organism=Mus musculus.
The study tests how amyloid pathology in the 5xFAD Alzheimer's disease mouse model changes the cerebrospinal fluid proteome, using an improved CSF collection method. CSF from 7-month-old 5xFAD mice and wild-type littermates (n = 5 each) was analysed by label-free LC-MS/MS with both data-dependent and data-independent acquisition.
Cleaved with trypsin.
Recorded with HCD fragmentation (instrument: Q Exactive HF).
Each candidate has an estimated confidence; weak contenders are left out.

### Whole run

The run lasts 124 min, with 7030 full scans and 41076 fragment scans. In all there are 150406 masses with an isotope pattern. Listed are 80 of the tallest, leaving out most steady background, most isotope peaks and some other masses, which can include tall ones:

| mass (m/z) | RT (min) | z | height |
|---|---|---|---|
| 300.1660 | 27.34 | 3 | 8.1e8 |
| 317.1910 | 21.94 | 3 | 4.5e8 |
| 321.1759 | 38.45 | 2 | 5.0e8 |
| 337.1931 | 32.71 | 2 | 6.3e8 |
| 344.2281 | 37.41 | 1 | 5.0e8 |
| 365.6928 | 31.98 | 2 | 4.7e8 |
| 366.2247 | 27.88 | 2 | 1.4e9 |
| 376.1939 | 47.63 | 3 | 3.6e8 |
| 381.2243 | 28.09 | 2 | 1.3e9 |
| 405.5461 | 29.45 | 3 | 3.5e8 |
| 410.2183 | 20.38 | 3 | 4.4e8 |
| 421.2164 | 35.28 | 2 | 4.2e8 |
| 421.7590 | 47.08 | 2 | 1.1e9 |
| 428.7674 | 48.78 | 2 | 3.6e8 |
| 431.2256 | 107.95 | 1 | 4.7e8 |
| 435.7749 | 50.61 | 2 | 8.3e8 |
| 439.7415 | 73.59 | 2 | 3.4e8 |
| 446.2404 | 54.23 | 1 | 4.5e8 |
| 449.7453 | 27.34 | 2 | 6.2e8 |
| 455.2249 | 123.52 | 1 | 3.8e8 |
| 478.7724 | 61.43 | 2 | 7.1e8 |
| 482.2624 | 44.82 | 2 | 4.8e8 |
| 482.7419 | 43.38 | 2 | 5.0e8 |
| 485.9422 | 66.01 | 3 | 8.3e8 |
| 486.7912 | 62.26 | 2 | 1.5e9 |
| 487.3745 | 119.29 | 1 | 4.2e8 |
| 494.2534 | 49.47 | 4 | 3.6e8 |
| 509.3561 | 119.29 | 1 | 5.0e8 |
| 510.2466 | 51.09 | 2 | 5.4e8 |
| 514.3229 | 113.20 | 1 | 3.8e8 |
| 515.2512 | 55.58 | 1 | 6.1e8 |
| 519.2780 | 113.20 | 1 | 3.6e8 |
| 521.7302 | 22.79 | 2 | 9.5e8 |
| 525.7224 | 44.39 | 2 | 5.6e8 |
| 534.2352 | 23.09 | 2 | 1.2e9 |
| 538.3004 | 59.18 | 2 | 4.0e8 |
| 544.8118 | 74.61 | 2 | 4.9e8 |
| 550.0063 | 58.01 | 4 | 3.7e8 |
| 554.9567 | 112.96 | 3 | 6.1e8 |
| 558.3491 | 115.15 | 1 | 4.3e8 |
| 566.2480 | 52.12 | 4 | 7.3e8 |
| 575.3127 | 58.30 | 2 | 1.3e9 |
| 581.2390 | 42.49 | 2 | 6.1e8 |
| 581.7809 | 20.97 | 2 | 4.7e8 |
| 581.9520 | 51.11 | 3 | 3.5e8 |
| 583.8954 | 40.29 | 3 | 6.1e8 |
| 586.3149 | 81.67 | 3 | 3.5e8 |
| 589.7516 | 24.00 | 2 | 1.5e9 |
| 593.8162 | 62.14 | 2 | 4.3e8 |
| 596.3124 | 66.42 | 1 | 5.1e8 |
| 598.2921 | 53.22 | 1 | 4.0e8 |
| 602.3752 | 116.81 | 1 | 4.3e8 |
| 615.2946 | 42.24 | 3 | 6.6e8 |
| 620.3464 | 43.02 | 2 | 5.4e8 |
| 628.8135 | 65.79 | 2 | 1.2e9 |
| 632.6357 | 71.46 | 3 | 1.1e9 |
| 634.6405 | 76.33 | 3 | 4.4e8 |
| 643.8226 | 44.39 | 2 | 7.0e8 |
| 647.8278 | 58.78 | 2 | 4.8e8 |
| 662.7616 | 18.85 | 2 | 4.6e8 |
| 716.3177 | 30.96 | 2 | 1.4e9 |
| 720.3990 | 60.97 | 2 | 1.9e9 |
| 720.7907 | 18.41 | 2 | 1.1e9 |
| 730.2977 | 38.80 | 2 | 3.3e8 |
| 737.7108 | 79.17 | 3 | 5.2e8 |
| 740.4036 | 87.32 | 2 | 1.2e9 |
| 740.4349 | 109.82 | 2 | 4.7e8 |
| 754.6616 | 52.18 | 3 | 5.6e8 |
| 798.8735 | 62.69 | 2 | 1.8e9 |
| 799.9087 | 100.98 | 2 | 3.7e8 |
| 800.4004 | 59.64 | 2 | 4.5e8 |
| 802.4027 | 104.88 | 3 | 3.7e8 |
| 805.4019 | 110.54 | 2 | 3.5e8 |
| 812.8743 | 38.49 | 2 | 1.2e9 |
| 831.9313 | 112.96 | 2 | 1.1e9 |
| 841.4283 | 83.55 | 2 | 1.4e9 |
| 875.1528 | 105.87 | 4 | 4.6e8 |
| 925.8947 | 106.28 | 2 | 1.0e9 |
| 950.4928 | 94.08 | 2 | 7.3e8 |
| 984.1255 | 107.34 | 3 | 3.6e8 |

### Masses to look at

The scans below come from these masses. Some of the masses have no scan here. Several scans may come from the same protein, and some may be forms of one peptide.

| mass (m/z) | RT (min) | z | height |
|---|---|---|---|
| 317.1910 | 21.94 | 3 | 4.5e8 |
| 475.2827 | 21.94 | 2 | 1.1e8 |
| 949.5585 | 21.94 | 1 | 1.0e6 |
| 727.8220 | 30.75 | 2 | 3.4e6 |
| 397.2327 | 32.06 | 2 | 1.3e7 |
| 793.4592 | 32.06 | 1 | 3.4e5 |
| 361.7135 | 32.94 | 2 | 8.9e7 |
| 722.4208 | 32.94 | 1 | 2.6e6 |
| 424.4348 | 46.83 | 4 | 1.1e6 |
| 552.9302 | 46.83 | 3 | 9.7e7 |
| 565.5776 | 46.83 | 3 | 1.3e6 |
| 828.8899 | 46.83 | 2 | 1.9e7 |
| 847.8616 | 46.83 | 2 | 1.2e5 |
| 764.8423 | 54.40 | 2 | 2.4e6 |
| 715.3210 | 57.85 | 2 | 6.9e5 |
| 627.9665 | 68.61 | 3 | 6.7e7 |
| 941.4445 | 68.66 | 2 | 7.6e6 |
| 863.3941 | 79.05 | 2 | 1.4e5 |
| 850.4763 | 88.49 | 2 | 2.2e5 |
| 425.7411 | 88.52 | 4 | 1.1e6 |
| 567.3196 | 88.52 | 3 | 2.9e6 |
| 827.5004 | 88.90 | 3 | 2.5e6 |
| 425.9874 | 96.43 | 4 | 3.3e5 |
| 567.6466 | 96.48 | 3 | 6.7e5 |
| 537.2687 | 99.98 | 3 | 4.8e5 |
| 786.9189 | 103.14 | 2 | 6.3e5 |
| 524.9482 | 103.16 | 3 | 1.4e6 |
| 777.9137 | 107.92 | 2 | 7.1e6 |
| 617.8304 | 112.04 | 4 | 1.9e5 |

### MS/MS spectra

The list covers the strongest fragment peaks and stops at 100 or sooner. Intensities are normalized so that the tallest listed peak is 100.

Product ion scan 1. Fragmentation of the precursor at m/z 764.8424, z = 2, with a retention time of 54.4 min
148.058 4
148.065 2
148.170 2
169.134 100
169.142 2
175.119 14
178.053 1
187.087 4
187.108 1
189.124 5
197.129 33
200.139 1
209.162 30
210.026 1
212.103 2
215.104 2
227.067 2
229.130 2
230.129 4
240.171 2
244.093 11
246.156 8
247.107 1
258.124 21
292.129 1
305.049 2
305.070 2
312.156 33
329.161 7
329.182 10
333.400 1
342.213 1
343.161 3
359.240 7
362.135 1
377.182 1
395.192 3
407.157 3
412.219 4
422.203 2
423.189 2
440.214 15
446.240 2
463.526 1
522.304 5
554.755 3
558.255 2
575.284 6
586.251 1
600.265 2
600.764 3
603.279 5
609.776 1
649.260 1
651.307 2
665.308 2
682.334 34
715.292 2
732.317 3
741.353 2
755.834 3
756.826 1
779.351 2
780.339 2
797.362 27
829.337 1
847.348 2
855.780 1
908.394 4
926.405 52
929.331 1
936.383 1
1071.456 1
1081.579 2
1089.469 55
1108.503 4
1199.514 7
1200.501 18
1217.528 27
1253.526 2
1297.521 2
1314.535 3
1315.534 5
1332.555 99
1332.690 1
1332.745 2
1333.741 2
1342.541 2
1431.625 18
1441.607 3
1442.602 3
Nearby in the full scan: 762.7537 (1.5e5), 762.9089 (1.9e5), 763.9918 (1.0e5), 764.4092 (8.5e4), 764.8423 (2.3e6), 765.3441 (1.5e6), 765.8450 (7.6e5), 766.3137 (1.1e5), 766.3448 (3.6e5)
Matched peaks: y1 +R = 175.119, y2 +A = 246.156, y3 +L = 359.240, y4 +Y = 522.304, y5 +C(cam) = 682.334, y6 +D = 797.362, y7 +E = 926.405, y8 +Y = 1089.469, y9 +Q = 1217.528, y10 +D = 1332.555, y11 +V = 1431.625, b2 +PV = 197.129, b3 +D = 312.156, b4 +Q = 440.214, b5 +Y = 603.279, b6 +E = 732.317, b7 +D = 847.348, y2-NH3 = 229.130, y3-NH3 = 342.213, y5-NH3 = 665.308, y6-H2O = 779.351, y6-NH3 = 780.339, y7-H2O = 908.394, y8-H2O = 1071.456, y9-H2O = 1199.514, y9-NH3 = 1200.501, y9-H2O^2 = 600.265, y10-H2O = 1314.535, y10-NH3 = 1315.534, b4-H2O = 422.203, b4-NH3 = 423.189, b5-NH3 = 586.251, b6-NH3 = 715.292, b7-H2O = 829.337, a2 = 169.134, a4 = 412.219, a5 = 575.284, precursor-H2O^2 = 755.834, int. VD-CO = 187.108, int. VD = 215.104, int. DQ = 244.093, int. QY = 292.129, int. VDQ = 343.161, int. DQY = 407.157, y9-H2O^2 M+1 = 600.764
Best candidate: PVDQYEDC(cam)YLAR
Reliability: 0.99
Competing matches: none

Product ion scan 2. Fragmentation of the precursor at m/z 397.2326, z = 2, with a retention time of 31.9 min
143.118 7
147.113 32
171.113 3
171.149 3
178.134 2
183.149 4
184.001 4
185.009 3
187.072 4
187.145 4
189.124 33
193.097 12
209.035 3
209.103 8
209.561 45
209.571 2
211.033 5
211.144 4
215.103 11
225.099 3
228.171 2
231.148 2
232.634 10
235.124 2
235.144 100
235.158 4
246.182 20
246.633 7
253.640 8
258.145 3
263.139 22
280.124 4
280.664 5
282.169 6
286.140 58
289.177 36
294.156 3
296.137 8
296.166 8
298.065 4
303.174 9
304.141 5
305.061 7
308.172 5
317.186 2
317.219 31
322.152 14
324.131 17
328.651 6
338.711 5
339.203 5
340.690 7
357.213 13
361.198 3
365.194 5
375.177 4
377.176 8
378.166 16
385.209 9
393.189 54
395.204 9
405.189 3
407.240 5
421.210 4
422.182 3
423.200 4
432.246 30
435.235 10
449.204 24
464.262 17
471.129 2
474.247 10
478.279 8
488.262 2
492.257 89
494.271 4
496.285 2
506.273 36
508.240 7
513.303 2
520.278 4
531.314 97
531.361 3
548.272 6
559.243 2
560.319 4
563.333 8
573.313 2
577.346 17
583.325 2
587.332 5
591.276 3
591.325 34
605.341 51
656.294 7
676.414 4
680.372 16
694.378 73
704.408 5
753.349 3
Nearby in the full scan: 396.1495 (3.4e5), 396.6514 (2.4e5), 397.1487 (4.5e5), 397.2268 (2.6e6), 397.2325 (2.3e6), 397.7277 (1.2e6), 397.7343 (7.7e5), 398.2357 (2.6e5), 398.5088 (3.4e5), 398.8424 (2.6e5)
Matched peaks: y2 +VA = 189.124, y5 +HAV = 496.285, y6 +S = 583.325, y7 +P = 680.372, y7^2 = 340.690, b2 +IP = 211.144, b4 +SH = 435.235, b5 +A = 506.273, b5^2 = 253.640, b6 +V = 605.341, b6^2 = 303.174, b7 +V = 704.408, y2-H2O = 171.113, b5-H2O = 488.262, b6-H2O = 587.332, a2 = 183.149, a4 = 407.240, a5 = 478.279, a6 = 577.346, a7 = 676.414
Best candidate: IPSHAVVA
Reliability: 0.90
Competing matches: none

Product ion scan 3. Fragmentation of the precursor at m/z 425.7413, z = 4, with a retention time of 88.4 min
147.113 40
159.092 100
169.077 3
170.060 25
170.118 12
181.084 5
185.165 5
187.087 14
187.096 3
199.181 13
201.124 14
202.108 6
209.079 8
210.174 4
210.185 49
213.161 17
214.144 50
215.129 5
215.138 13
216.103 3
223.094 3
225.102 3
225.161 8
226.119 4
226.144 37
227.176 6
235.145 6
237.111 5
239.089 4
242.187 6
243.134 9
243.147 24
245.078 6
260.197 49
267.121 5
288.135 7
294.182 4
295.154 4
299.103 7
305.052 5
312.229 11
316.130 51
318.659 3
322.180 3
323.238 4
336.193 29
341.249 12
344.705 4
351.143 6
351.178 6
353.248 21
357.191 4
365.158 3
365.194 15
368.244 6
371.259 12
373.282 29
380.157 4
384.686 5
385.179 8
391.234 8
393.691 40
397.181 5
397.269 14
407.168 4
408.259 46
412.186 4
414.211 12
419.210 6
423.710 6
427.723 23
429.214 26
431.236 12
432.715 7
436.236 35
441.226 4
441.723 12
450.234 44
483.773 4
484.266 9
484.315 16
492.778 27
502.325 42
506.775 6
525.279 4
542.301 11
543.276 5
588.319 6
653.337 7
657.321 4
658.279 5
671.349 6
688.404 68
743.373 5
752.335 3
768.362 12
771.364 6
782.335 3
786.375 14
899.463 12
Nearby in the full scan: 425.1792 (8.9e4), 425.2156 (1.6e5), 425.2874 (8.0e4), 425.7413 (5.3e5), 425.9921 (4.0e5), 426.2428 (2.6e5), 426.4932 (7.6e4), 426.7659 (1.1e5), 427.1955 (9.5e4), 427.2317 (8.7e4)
Matched peaks: y1 +K = 147.113, y2 +L = 260.197, y3 +I = 373.282, y4 +E = 502.325, y5 +W = 688.404, y5^2 = 344.705, b2 +KN = 243.147, b3 +N = 357.191, b4 +G = 414.211, b5 +K = 542.301, b6 +E = 671.349, b7 +D = 786.375, b7^2 = 393.691, b8 +L = 899.463, b8^2 = 450.234, b9^2 +I = 506.775, y2-H2O = 242.187, y4-H2O = 484.315, y5-NH3^2 = 336.193, b2-NH3 = 226.119, b4-NH3 = 397.181, b5-NH3 = 525.279, b6-H2O = 653.337, b7-H2O = 768.362, b7-H2O^2 = 384.686, b7-NH3^2 = 385.179, b8-H2O^2 = 441.226, b8-NH3^2 = 441.723, int. LI-CO = 199.181, int. EI-CO = 215.138, int. LI = 227.176, int. EI = 243.134, int. ED = 245.078, int. WE-CO = 288.135, int. WE = 316.130, int. IWE = 429.214, immonium W = 159.092
Best candidate: KNNGKEDLIWEILK
Reliability: 0.99
Competing matches: none

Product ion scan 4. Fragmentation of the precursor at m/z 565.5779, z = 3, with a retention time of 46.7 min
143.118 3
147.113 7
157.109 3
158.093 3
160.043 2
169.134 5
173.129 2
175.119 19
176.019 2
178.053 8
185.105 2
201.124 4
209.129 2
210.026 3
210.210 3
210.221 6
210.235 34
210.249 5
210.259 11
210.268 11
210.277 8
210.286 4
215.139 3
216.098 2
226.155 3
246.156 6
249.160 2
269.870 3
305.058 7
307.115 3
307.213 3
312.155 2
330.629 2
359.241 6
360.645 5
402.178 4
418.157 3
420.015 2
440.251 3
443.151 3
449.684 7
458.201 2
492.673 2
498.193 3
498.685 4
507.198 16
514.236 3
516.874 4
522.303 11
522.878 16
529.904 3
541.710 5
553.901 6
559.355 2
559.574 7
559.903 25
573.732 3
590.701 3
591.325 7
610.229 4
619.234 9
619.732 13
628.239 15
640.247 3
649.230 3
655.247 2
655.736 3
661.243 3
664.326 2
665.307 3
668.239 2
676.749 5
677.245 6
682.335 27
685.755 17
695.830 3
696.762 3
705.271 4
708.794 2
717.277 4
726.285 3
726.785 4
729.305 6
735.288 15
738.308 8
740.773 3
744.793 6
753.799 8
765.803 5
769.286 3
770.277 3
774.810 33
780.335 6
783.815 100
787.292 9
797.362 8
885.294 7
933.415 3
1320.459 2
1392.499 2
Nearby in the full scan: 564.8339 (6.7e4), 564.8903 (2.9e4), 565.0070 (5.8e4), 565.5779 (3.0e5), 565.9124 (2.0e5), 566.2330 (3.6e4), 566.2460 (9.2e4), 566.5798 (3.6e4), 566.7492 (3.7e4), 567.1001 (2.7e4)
Relative to scan 1, the neutral mass is about 166.04 Da heavier. Shared peaks include that scan's y1, y2, y3, y4, y5 and y6.
Matched peaks: y1 +R = 175.119, y2 +A = 246.156, y3 +L = 359.241, y4 +Y = 522.303, y5 +C(cam) = 682.335, y6 +D = 797.362, y9^2 +QYE(ca) = 628.239, y10^2 +D = 685.755, y11^2 +V = 735.288, y12^2 +P = 783.815, y12^3 = 522.878, b2 +KP = 226.155, b4 +VD = 440.251, b7^2 +QYE(ca) = 449.684, b8^2 +D = 507.198, y1-H2O = 157.109, y1-NH3 = 158.093, y5-NH3 = 665.307, y6-NH3 = 780.335, y9-H2O^2 = 619.234, y9-NH3^2 = 619.732, y10-H2O^2 = 676.749, y10-NH3^2 = 677.245, y11-H2O^2 = 726.285, y12-H2O^2 = 774.810, b2-NH3 = 209.129, b3-H2O = 307.213, b8-H2O^2 = 498.193, b8-NH3^2 = 498.685, precursor-H2O^3 = 559.574, precursor-NH3^3 = 559.903, int. PVD = 312.155, y11-H2O^2 M+1 = 726.785
Best candidate: KPVDQYEDC(cam)YLAR + a calcium ion in place of two protons (+37.947 Da) (site open)
Reliability: 0.90
Competing matches: none

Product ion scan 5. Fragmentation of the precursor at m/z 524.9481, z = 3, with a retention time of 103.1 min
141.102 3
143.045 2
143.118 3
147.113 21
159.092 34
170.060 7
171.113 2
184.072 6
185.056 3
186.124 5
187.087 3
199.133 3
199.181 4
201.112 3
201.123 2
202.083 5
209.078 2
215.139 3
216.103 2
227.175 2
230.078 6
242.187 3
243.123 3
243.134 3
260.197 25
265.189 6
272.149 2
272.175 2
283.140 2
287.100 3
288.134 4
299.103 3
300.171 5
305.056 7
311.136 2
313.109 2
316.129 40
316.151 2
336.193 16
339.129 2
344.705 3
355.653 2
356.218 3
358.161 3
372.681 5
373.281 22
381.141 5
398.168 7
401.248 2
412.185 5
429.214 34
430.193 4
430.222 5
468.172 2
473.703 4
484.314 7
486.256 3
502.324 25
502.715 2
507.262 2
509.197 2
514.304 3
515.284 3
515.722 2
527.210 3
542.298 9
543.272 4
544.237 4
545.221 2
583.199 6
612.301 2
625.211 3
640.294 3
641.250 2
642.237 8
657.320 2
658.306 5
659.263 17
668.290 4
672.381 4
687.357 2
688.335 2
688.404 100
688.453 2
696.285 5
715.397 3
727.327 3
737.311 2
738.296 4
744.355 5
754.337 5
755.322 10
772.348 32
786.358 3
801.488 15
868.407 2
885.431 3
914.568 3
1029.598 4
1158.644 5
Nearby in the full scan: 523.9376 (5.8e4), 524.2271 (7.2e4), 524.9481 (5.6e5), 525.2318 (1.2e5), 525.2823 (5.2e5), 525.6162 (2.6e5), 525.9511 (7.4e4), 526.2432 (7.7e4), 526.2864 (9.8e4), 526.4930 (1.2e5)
Relative to scan 3, this peptide measures about 127.11 Da lighter. Shared peaks include scan 3's y1, y2, y3, y4, y5 and y5^2. Shifted by that mass: scan 3's b3 to 230.078 (b2 here), b4 to 287.100 (b3 here), b6 to 544.237 (b5 here), b7 to 659.263 (b6 here), b8 to 772.348 (b7 here).
Matched peaks: y1 +K = 147.113, y2 +L = 260.197, y3 +I = 373.281, y4 +E = 502.324, y5 +W = 688.404, y5^2 = 344.705, y6 +I = 801.488, y6^2 = 401.248, y7 +L = 914.568, y8 +D = 1029.598, y9 +E = 1158.644, y11^2 +GK = 672.381, b2 +NN(deam) = 230.078, b3 +G = 287.100, b5 +KE = 544.237, b6 +D = 659.263, b7 +L = 772.348, b8 +I = 885.431, b11^2 +WEI = 657.320, y2-H2O = 242.187, y4-H2O = 484.314, y5-NH3^2 = 336.193, b4-NH3 = 398.168, b5-NH3 = 527.210, b6-H2O = 641.250, b6-NH3 = 642.237, b7-H2O = 754.337, b7-NH3 = 755.322, b8-NH3 = 868.407, a2 = 202.083, a7 = 744.355, int. GK = 186.124, int. LI-CO = 199.181, int. EI-CO = 215.139, int. LI = 227.175, int. EI = 243.134, int. IW-CO = 272.175, int. WE-CO = 288.134, int. IW = 300.171, int. WE = 316.129, int. EIL = 356.218, int. EDL = 358.161, int. IWE = 429.214, int. N(deam)GKE = 430.193, int. KEDL = 486.256, int. LIWE = 542.298, immonium W = 159.092
Best candidate: NN(deam)GKEDLIWEILK
Reliability: 0.95
Competing matches: none

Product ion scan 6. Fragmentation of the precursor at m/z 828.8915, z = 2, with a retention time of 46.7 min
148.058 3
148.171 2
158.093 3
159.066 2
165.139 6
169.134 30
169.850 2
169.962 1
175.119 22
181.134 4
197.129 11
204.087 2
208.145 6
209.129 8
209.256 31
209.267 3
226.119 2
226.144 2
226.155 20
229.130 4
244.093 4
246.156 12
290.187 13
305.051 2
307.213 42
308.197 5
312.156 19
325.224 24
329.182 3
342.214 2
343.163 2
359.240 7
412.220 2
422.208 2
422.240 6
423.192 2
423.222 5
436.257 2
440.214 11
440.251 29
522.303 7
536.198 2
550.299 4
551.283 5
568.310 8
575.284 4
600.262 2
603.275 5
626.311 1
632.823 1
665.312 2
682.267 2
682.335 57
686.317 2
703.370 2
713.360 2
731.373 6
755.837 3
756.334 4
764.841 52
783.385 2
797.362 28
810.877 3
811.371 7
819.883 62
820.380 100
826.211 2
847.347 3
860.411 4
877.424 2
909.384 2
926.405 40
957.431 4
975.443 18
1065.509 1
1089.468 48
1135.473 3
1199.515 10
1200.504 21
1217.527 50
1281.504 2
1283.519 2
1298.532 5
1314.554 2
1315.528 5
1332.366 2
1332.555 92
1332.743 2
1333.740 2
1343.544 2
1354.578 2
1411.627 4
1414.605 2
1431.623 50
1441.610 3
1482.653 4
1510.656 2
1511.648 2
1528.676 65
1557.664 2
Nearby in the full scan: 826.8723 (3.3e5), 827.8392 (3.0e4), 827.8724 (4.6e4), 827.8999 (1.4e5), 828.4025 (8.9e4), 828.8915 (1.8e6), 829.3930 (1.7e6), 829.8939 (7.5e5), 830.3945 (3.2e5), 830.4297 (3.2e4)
Against scan 4, the neutral mass is about 37.94 Da lighter. The peaks in common include scan 4's b2, b4, y1, y2, y3, y4, y5 and y6. Shifted by that mass, divided by the ion's charge: that scan's y12^2 to 764.841.
Matched peaks: y1 +R = 175.119, y2 +A = 246.156, y3 +L = 359.240, y4 +Y = 522.303, y5 +C(cam) = 682.335, y6 +D = 797.362, y7 +E = 926.405, y8 +Y = 1089.468, y9 +Q = 1217.527, y10 +D = 1332.555, y11 +V = 1431.623, y12 +P = 1528.676, y12^2 = 764.841, b2 +KP = 226.155, b3 +V = 325.224, b4 +D = 440.251, b5 +Q = 568.310, b6 +Y = 731.373, b7 +E = 860.411, b8 +D = 975.443, b9 +C(cam) = 1135.473, b10 +Y = 1298.532, b11 +L = 1411.627, b12 +A = 1482.653, y1-NH3 = 158.093, y2-NH3 = 229.130, y3-NH3 = 342.214, y5-NH3 = 665.312, y7-NH3 = 909.384, y9-H2O = 1199.515, y9-NH3 = 1200.504, y9-H2O^2 = 600.262, y10-H2O = 1314.554, y10-NH3 = 1315.528, y11-NH3 = 1414.605, y12-H2O = 1510.656, y12-NH3 = 1511.648, y12-H2O^2 = 755.837, y12-NH3^2 = 756.334, b2-H2O = 208.145, b2-NH3 = 209.129, b3-H2O = 307.213, b3-NH3 = 308.197, b4-H2O = 422.240, b4-NH3 = 423.222, b5-H2O = 550.299, b5-NH3 = 551.283, b6-H2O = 713.360, b8-H2O = 957.431, b10-NH3 = 1281.504, precursor-H2O^2 = 819.883, precursor-NH3^2 = 820.380, int. PV-CO = 169.134, int. PV = 197.129, int. DQ = 244.093, int. PVD = 312.156, int. VDQ = 343.163, int. PVDQ = 440.214, int. DQYE = 536.198, int. PVDQY = 603.275
Best candidate: KPVDQYEDC(cam)YLAR
Reliability: 0.99
Competing matches: none

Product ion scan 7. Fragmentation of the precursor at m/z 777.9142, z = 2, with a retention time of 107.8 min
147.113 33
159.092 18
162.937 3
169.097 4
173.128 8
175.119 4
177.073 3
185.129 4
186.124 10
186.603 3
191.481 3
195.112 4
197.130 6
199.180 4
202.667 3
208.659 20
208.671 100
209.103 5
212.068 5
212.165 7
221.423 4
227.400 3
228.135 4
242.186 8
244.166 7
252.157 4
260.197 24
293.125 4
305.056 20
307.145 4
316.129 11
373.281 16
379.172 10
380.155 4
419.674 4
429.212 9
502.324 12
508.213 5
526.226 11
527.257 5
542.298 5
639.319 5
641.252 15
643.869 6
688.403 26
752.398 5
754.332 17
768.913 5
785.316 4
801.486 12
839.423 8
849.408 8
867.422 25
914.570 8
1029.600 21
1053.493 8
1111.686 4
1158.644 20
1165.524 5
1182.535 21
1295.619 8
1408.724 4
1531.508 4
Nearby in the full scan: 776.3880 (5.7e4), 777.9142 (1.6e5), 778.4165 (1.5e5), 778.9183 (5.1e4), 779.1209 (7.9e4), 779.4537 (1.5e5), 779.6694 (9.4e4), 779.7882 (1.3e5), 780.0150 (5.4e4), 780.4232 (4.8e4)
Matched peaks: y1 +K = 147.113, y2 +L = 260.197, y3 +I = 373.281, y4 +E = 502.324, y5 +W = 688.403, y6 +I = 801.486, y7 +L = 914.570, y8 +D = 1029.600, y9 +E = 1158.644, y10^2 +K = 643.869, b2 +N(-nh3)N = 212.068, b5 +GKE = 526.226, b6 +D = 641.252, b7 +L = 754.332, b8 +I = 867.422, b9 +W = 1053.493, b9^2 = 527.257, b10 +E = 1182.535, b11 +I = 1295.619, b12 +L = 1408.724, y2-H2O = 242.186, b4-H2O = 379.172, b4-NH3 = 380.155, b5-H2O = 508.213, b8-H2O = 849.408, b10-NH3 = 1165.524, b11-H2O^2 = 639.319, a8 = 839.423, precursor-H2O^2 = 768.913, int. GK = 186.124, int. WE = 316.129, int. IWE = 429.212, int. LIWE = 542.298, immonium W = 159.092
Best candidate: N(-nh3)NGKEDLIWEILK
Reliability: 0.35
Competing matches: NN(-nh3)GKEDLIWEILK, probability 0.35

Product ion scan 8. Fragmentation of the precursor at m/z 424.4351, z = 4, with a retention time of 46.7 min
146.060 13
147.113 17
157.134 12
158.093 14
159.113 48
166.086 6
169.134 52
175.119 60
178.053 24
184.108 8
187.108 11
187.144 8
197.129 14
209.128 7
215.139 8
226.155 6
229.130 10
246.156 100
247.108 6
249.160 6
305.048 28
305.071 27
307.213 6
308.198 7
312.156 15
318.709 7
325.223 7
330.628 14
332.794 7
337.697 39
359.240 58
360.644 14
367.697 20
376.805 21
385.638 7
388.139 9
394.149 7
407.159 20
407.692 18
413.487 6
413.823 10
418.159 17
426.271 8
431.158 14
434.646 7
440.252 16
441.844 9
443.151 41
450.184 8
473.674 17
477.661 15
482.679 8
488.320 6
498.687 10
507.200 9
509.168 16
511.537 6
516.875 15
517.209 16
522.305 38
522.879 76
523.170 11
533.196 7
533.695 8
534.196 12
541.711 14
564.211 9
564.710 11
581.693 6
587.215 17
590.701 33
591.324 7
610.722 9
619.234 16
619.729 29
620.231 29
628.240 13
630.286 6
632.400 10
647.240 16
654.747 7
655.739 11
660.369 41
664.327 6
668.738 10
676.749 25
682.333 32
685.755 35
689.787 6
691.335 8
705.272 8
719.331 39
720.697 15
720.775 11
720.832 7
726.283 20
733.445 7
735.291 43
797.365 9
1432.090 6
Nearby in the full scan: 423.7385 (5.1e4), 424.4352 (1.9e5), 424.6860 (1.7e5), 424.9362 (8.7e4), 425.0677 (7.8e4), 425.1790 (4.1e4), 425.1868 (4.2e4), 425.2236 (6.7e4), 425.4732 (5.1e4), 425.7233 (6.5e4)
The same neutral mass as scan 4, in a different charge state and at about the same time. A modification may sit on another residue here, which would move the fragments between the two sites. Shared peaks include that scan's y1, y2, y3, y4, y5, y9^2, y10^2 and y11^2.
Matched peaks: y1 +R = 175.119, y2 +A = 246.156, y3 +L = 359.240, y4 +Y = 522.305, y5 +C(cam) = 682.333, y6^2 +D(ca) = 418.159, y7^2 +E = 482.679, y8^2 +Y = 564.211, y9^2 +Q = 628.240, y10^2 +D = 685.755, y11^2 +V = 735.291, b2 +KP = 226.155, b3 +V = 325.223, b4 +D = 440.252, b8^2 = 507.200, b9^2 +C(cam) = 587.215, y1-NH3 = 158.093, y2-NH3 = 229.130, y7-H2O^2 = 473.674, y9-H2O^2 = 619.234, y9-NH3^2 = 619.729, y10-H2O^2 = 676.749, y11-H2O^2 = 726.283, b2-NH3 = 209.128, b3-H2O = 307.213, b3-NH3 = 308.198, b8-NH3^2 = 498.687, int. PVD = 312.156, int. DQY = 407.159, y8^2 M+1 = 564.710, y9-NH3^2 M+1 = 620.231
Best candidate: KPVDQYEDC(cam)YLAR and a calcium ion in place of two protons (+37.947 Da), position not fixed by the fragments
Reliability: 0.90
Competing matches: none

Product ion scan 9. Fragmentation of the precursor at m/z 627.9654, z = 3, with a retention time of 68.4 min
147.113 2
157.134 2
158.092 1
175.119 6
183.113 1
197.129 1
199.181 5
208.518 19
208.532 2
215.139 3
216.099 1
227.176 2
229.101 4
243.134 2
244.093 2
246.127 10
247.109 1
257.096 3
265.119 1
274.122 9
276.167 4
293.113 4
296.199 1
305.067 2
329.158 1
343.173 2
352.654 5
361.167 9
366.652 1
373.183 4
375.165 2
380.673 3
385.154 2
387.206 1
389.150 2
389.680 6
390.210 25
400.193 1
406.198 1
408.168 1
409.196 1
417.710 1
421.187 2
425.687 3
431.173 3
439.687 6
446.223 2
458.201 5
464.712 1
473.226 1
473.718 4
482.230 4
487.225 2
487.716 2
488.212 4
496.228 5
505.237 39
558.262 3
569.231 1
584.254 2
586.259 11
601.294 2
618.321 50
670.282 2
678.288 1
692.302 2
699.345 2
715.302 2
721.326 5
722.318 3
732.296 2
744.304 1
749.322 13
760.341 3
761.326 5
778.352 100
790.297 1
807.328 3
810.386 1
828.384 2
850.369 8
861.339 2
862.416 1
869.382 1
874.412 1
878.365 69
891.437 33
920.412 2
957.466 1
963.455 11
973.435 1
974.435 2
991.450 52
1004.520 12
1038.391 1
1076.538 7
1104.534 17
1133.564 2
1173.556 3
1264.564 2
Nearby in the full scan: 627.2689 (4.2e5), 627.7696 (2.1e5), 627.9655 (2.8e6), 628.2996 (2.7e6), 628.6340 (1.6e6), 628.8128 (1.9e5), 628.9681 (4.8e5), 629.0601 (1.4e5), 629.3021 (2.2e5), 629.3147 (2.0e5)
Matched peaks: y1 +R = 175.119, y2 +T = 276.167, y3 +N = 390.210, y4 +D = 505.237, y5 +L = 618.321, y6 +C(cam) = 778.352, y6^2 = 389.680, y7 +L = 891.437, y7^2 = 446.223, y8 +L = 1004.520, y9 +E = 1133.564, b3 +ADR = 343.173, b4 +D = 458.201, b5 +Q = 586.259, b6 +Y = 749.322, b6^2 = 375.165, b7 +E = 878.365, b7^2 = 439.687, b8 +L = 991.450, b8^2 = 496.228, b9 +L = 1104.534, b10 +C(cam) = 1264.564, y1-NH3 = 158.092, y3-NH3 = 373.183, y4-H2O = 487.225, y4-NH3 = 488.212, y5-NH3 = 601.294, y6-H2O = 760.341, y6-NH3 = 761.326, y6-H2O^2 = 380.673, y7-NH3 = 874.412, b5-NH3 = 569.231, b6-NH3 = 732.296, b6-NH3^2 = 366.652, b7-NH3 = 861.339, b7-NH3^2 = 431.173, b8-H2O = 973.435, b8-NH3^2 = 487.716, a5 = 558.262, a6 = 721.326, a7 = 850.369, a8 = 963.455, a9 = 1076.538, int. LL-CO = 199.181, int. EL-CO = 215.139, int. NT = 216.099, int. LL = 227.176, int. EL = 243.134, int. DQ = 244.093, int. LC(cam)-CO = 246.127, int. YE-CO = 265.119, int. LC(cam) = 274.122, int. YE = 293.113, int. LLC(cam) = 387.206, int. C(cam)LD = 389.150, int. RDQ = 400.193, int. YEL = 406.198
Best candidate: ADRDQYELLC(cam)LDNTR
Reliability: 0.99
Competing matches: none

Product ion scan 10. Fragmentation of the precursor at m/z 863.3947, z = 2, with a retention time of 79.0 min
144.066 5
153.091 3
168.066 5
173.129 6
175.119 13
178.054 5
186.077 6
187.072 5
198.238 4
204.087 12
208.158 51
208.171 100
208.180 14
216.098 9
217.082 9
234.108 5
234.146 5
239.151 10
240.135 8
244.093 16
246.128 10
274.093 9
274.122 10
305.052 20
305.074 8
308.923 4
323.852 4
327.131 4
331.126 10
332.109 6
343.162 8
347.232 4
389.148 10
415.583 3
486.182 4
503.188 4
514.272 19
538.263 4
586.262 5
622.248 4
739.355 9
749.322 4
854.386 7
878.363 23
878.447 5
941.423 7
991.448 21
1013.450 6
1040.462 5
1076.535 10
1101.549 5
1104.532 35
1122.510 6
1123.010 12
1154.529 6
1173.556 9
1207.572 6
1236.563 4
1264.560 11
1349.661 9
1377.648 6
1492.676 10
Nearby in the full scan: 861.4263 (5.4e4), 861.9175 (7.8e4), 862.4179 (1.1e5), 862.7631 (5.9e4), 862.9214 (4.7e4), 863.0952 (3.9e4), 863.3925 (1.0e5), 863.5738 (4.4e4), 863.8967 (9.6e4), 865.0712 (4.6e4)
Compared with scan 9, this peptide measures about 156.10 Da lighter. Shared peaks include that scan's b5, b6, b7, b8, b9 and b10. Moved by the same mass: that scan's b3 to 187.072 (b2 here), y3 to 234.108 (y2 here), y6 to 622.248 (y5 here).
Matched peaks: y2 +NT = 234.108, y5 +C(cam)LD = 622.248, b2 +AD = 187.072, b5 +RDQ = 586.262, b6 +Y = 749.322, b7 +E = 878.363, b8 +L = 991.448, b9 +L = 1104.532, b10 +C(cam) = 1264.560, b11 +L = 1377.648, b12 +D = 1492.676, y2-H2O = 216.098, y2-NH3 = 217.082, y3-H2O = 331.126, y3-NH3 = 332.109, y9-H2O = 1122.510, a9 = 1076.535, a10 = 1236.563, a11 = 1349.661, precursor-H2O^2 = 854.386, int. LDN = 343.162, int. C(cam)LD = 389.148
Best candidate: ADRDQYELLC(cam)LDNT
Reliability: 0.99
Competing matches: none

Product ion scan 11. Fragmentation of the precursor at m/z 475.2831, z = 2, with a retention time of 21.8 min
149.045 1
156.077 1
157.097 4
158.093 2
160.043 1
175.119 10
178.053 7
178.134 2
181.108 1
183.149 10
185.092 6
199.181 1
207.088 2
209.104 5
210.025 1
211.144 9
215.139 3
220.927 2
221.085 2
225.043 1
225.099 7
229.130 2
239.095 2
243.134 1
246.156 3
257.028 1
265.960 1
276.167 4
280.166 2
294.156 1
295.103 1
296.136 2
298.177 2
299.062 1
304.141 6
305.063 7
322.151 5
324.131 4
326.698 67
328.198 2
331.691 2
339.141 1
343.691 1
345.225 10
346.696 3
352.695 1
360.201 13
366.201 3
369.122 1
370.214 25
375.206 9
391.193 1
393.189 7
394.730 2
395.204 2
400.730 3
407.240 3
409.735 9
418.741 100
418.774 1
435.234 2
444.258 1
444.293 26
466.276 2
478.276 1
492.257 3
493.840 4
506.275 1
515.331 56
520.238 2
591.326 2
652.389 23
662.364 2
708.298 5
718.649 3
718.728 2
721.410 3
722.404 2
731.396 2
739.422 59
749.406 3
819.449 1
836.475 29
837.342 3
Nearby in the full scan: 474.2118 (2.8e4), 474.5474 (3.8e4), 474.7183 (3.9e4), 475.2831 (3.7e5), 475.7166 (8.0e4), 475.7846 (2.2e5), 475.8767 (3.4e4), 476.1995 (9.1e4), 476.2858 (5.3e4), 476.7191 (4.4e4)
Against scan 2, this peptide measures about 156.10 Da heavier. Shared peaks include scan 2's b2, b4 and b5. Shifted by that mass, divided by the ion's charge: scan 2's y2 to 345.225 (y3 here), y5 to 652.389 (y6 here), y6 to 739.422 (y7 here), y7 to 836.475 (y8 here), y7^2 to 418.741 (y8^2 here).
Matched peaks: y1 +R = 175.119, y2 +A = 246.156, y3 +V = 345.225, y4 +V = 444.293, y5 +A = 515.331, y6 +H = 652.389, y6^2 = 326.698, y7 +S = 739.422, y7^2 = 370.214, y8 +P = 836.475, y8^2 = 418.741, b2 +IP = 211.144, b3 +S = 298.177, b4 +H = 435.234, b5 +A = 506.275, y1-NH3 = 158.093, y2-NH3 = 229.130, y3-NH3 = 328.198, y7-H2O = 721.410, y8-NH3 = 819.449, y8-H2O^2 = 409.735, b3-H2O = 280.166, a2 = 183.149, a4 = 407.240, a5 = 478.276, precursor-H2O^2 = 466.276, int. PS-CO = 157.097, int. HA-CO = 181.108, int. PS = 185.092, int. SH-H2O = 207.088, int. HA = 209.104, int. SH = 225.099, int. SHA = 296.136, int. PSH-H2O = 304.141, int. PSH = 322.151, int. PSHA = 393.189, int. SHAV = 395.204, int. PSHAV = 492.257, int. PSHAVV = 591.326
Best candidate: IPSHAVVAR
Reliability: 0.99
Competing matches: none

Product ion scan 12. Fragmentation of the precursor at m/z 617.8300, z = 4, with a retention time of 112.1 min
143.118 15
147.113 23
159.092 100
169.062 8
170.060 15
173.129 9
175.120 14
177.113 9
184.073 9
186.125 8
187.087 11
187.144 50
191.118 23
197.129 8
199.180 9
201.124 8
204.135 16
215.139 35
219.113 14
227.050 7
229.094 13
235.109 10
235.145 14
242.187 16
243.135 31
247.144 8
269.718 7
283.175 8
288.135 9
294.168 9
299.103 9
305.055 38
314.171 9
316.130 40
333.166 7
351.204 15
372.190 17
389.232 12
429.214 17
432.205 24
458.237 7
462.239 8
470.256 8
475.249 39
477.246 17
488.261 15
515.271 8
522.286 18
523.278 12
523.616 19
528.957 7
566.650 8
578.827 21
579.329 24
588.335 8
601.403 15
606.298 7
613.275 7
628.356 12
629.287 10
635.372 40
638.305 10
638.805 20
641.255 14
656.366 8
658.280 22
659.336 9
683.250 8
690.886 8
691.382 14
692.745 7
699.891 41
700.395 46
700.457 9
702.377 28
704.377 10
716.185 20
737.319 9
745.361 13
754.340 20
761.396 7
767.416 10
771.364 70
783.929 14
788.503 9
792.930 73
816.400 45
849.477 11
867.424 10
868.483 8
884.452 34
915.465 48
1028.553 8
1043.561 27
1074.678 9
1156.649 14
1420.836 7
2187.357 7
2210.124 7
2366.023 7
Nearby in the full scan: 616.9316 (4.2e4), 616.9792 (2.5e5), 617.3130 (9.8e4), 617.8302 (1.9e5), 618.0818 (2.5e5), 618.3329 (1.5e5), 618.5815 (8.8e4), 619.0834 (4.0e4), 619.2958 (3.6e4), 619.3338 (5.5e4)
Matched peaks: y1 +K = 147.113, y2 +G = 204.135, y3 +F = 351.204, y4 +H = 488.261, y6 +QE = 745.361, y7 +A = 816.400, y8 +V = 915.465, y8^2 = 458.237, y9 +K = 1043.561, y9^2 = 522.286, y10 +L = 1156.649, y10^2 = 578.827, y11^2 +I = 635.372, y12^2 +E = 699.891, y13^2 +W = 792.930, y13^3 = 528.957, y14^2 +I = 849.477, y14^3 = 566.650, b2 +NN = 229.094, b6 = 658.280, b7 +L = 771.364, b8 +I = 884.452, y2-H2O = 186.125, y12-H2O^2 = 690.886, y12-NH3^2 = 691.382, y13-H2O^2 = 783.929, b6-NH3 = 641.255, b7-NH3 = 754.340, b8-NH3 = 867.424, b12-H2O^2 = 704.377, int. EI-CO = 215.139, int. LK = 242.187, int. EI = 243.135, int. WE-CO = 288.135, int. WE = 316.130, int. IWE = 429.214, immonium W = 159.092, y10^2 M+1 = 579.329, y12^2 M+1 = 700.395
Best candidate: NNGKEDLIWEILKVAQEHFGK
Reliability: 0.99
Competing matches: none

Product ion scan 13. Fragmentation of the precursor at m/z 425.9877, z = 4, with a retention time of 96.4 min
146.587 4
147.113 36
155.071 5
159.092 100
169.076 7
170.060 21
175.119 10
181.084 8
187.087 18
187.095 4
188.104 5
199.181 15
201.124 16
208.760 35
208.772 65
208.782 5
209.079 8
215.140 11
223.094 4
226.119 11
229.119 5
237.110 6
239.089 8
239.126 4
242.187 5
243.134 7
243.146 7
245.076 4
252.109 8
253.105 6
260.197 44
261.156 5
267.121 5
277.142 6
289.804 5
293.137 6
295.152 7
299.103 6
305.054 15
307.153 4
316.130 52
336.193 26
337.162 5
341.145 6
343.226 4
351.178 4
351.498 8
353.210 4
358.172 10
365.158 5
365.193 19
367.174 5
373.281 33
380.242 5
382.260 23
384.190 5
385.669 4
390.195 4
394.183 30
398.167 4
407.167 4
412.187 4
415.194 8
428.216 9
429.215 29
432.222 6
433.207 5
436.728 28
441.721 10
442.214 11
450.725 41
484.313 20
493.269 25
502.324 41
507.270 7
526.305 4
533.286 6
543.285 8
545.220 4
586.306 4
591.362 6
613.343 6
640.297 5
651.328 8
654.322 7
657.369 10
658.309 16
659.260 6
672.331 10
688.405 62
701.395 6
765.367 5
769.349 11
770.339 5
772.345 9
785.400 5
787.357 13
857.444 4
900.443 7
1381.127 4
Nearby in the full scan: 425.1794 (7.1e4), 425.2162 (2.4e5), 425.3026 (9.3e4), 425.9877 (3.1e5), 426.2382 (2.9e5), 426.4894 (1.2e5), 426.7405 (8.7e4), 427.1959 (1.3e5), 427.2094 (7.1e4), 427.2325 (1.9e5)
Relative to scan 3, this peptide measures about 0.99 Da heavier. The peaks in common include scan 3's b2, y1, y2, y3, y4 and y5. Moved by the same mass: scan 3's b3 to 358.172, b4 to 415.194, b5 to 543.285, b6 to 672.331, b7 to 787.357.
Matched peaks: y1 +K = 147.113, y2 +L = 260.197, y3 +I = 373.281, y4 +E = 502.324, y5 +W = 688.405, b2 +KN = 243.146, b3 +N(deam) = 358.172, b4 +G = 415.194, b5 +K = 543.285, b6 +E = 672.331, b7 +D = 787.357, b7^2 = 394.183, b8 +L = 900.443, b8^2 = 450.725, b9^2 +I = 507.270, y2-H2O = 242.187, y4-H2O = 484.313, y5-NH3^2 = 336.193, b2-NH3 = 226.119, b3-NH3 = 341.145, b4-NH3 = 398.167, b6-H2O = 654.322, b7-H2O = 769.349, b7-NH3 = 770.339, b7-NH3^2 = 385.669, b8-H2O^2 = 441.721, b8-NH3^2 = 442.214, int. DL-CO = 201.124, int. EI-CO = 215.140, int. DL = 229.119, int. EI = 243.134, int. ED = 245.076, int. WE = 316.130, int. IWE = 429.215, immonium W = 159.092
Best candidate: KNN(deam)GKEDLIWEILK
Reliability: 0.95
Competing matches: none

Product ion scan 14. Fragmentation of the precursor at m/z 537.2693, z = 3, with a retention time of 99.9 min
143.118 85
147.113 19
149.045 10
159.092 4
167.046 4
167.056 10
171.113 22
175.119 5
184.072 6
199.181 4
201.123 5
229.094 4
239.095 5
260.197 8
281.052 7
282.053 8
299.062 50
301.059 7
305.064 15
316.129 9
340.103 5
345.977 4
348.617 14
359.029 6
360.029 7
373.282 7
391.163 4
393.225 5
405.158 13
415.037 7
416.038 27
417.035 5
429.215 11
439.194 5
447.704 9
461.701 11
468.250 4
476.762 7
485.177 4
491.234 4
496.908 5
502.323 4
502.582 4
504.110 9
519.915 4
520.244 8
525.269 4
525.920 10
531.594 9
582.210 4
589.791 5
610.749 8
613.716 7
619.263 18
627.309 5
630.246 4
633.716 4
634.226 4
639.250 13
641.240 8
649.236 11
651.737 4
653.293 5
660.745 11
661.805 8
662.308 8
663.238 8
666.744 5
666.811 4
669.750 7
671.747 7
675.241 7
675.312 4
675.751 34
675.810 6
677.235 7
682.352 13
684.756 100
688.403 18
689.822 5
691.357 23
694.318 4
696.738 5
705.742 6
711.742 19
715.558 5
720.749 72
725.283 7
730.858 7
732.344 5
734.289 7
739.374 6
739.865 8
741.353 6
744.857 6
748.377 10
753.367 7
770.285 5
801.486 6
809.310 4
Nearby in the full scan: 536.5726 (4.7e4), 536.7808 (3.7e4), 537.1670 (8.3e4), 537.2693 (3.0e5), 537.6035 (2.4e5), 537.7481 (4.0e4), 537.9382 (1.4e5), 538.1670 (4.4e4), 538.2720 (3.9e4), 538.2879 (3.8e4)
Relative to scan 5, this peptide measures about 36.96 Da heavier. The peaks in common include that scan's y1, y2, y3, y4, y5 and y6. Shifted by that mass, divided by the ion's charge: that scan's b7 to 809.310, b11^2 to 675.810.
Matched peaks: y1 +K = 147.113, y2 +L = 260.197, y3 +I = 373.282, y4 +E = 502.323, y5 +W = 688.403, y6 +I = 801.486, y11^2 = 691.357, y12^2 +N = 748.377, b2 +NN = 229.094, b6^2 = 348.617, b7 +L = 809.310, b7^2 = 405.158, b8^2 +I = 461.701, b10^2 +WE = 619.263, b11^2 +I = 675.810, b12^2 +L = 732.344, y9-H2O^2 = 589.791, y11-H2O^2 = 682.352, y12-H2O^2 = 739.374, y12-NH3^2 = 739.865, b6-NH3^2 = 340.103, b10-NH3^2 = 610.749, precursor-NH3^3 = 531.594, int. IWE = 429.215, immonium W = 159.092
Best candidate: NNGKEDLIWEILK + a calcium ion in place of two protons (+37.947 Da) (site open)
Reliability: 0.90
Competing matches: none

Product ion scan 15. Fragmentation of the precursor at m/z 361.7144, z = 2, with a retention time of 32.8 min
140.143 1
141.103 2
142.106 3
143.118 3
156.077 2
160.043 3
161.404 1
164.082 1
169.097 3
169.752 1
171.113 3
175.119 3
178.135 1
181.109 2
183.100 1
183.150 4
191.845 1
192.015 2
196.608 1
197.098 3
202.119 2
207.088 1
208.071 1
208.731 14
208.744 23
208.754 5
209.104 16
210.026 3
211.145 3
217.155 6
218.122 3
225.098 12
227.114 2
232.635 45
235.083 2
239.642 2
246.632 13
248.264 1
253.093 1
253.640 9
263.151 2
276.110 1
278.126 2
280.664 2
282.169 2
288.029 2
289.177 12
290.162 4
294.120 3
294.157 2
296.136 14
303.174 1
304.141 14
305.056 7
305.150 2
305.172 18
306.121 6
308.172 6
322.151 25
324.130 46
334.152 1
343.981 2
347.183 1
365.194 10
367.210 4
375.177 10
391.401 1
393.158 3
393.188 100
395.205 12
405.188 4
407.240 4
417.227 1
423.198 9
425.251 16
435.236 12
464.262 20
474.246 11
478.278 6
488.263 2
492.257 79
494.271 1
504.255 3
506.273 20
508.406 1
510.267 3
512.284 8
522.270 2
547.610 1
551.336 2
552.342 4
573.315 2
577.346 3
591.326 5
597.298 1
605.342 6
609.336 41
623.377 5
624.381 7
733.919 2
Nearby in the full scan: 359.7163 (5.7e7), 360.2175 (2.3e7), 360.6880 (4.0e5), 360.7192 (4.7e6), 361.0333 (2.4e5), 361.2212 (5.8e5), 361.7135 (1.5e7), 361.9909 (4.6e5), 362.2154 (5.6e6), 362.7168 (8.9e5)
Compared with scan 2, this peptide measures about 71.04 Da lighter. The peaks in common include that scan's b2, b4, b5, b5^2, b6 and b6^2. Moved by the same mass, divided by the ion's charge: scan 2's y5 to 425.251 (y4 here), y6 to 512.284 (y5 here), y7 to 609.336 (y6 here), y7^2 to 305.172 (y6^2 here).
Matched peaks: y2 +VV = 217.155, y4 +HA = 425.251, y5 +S = 512.284, y6 +P = 609.336, y6^2 = 305.172, b2 +IP = 211.145, b4 +SH = 435.236, b4^2 = 218.122, b5 +A = 506.273, b5^2 = 253.640, b6 +V = 605.342, b6^2 = 303.174, y4-H2O = 407.240, y5-H2O = 494.271, y6-H2O = 591.326, b4-H2O = 417.227, b5-H2O = 488.263, a2 = 183.150, a5 = 478.278, a6 = 577.346
Best candidate: IPSHAVV
Reliability: 0.99
Competing matches: none

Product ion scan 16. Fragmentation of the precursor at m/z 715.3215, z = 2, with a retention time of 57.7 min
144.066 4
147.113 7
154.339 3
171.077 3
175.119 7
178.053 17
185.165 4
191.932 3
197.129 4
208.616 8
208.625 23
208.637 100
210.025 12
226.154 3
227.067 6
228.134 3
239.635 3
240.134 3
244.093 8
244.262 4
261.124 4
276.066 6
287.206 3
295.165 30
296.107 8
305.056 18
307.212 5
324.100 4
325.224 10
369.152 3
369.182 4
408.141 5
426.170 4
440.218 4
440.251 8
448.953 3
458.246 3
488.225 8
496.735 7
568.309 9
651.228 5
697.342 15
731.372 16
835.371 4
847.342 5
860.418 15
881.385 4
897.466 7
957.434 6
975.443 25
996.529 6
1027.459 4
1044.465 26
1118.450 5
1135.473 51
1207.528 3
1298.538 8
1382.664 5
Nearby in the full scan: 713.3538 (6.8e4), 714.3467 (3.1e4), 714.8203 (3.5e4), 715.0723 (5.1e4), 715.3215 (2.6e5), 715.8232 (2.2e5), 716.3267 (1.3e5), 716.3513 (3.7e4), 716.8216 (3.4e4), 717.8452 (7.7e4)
Relative to scan 6, the neutral mass is about 227.14 Da lighter. Shared peaks include that scan's b3, b4, b5, b6, b7, b8, b9 and b10. Shifted by that mass: scan 6's y4 to 295.165 (y2 here).
Matched peaks: y2 +YL = 295.165, b2 +KP = 226.154, b3 +V = 325.224, b4 +D = 440.251, b5 +Q = 568.309, b6 +Y = 731.372, b7 +E = 860.418, b8 +D = 975.443, b8^2 = 488.225, b9 +C(cam) = 1135.473, b10 +Y = 1298.538, b3-H2O = 307.212, b8-H2O = 957.434, b9-NH3 = 1118.450, int. YED = 408.141
Best candidate: KPVDQYEDC(cam)YL
Reliability: 0.99
Competing matches: none

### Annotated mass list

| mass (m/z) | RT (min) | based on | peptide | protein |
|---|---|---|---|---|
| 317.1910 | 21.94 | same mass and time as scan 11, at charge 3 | IPSHAVVAR | Tf |
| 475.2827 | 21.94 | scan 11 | IPSHAVVAR | Tf |
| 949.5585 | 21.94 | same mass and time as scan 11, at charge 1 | IPSHAVVAR | Tf |
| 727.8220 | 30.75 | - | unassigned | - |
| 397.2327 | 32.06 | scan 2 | IPSHAVVA | Tf |
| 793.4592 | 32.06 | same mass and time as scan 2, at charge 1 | IPSHAVVA | Tf |
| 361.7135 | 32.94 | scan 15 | IPSHAVV | Tf |
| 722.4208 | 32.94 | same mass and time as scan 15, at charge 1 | IPSHAVV | Tf |
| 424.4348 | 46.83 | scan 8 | KPVDQYEDC(cam)YLAR plus a calcium ion in place of two protons (+37.947 Da), site not determined | Tf |
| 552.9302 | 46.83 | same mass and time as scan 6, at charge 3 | KPVDQYEDC(cam)YLAR | Tf |
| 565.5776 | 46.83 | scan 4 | KPVDQYEDC(cam)YLAR with a calcium ion in place of two protons (+37.947 Da) (unlocalised) | Tf |
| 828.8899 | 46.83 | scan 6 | KPVDQYEDC(cam)YLAR | Tf |
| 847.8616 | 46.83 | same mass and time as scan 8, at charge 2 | KPVDQYEDC(cam)YLAR + a calcium ion in place of two protons (+37.947 Da) (site open) | Tf |
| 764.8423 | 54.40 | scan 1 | PVDQYEDC(cam)YLAR | Tf |
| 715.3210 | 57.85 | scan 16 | KPVDQYEDC(cam)YL | Tf |
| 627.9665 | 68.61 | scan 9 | ADRDQYELLC(cam)LDNTR | Tf |
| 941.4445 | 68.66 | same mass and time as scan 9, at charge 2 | ADRDQYELLC(cam)LDNTR | Tf |
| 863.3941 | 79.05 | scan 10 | ADRDQYELLC(cam)LDNT | Tf |
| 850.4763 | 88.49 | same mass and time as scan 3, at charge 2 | KNNGKEDLIWEILK | Tf |
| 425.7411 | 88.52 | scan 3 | KNNGKEDLIWEILK | Tf |
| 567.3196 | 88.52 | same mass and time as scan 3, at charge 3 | KNNGKEDLIWEILK | Tf |
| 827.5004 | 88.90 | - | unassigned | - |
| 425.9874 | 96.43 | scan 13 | KNN(deam)GKEDLIWEILK | Tf |
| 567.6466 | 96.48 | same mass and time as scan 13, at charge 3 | KNN(deam)GKEDLIWEILK | Tf |
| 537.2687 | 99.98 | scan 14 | NNGKEDLIWEILK with a calcium ion in place of two protons (+37.947 Da); the site is not settled | Tf |
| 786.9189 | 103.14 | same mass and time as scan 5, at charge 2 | NN(deam)GKEDLIWEILK | Tf |
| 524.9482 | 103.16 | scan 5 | NN(deam)GKEDLIWEILK | Tf |
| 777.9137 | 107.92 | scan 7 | N(-nh3)NGKEDLIWEILK (only a guess) | Tf, if the peptide is right |
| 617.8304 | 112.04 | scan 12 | NNGKEDLIWEILKVAQEHFGK | Tf |

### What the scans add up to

- Scans 1, 2, 3, 4, 5, 6, 8, 9, 10, 11, 12, 13, 14, 15 and 16: 11 peptides of Serotransferrin (Tf, Q921I1). These scans cover residues 237-295 of its 697 residues. Scan 7 may belong here too.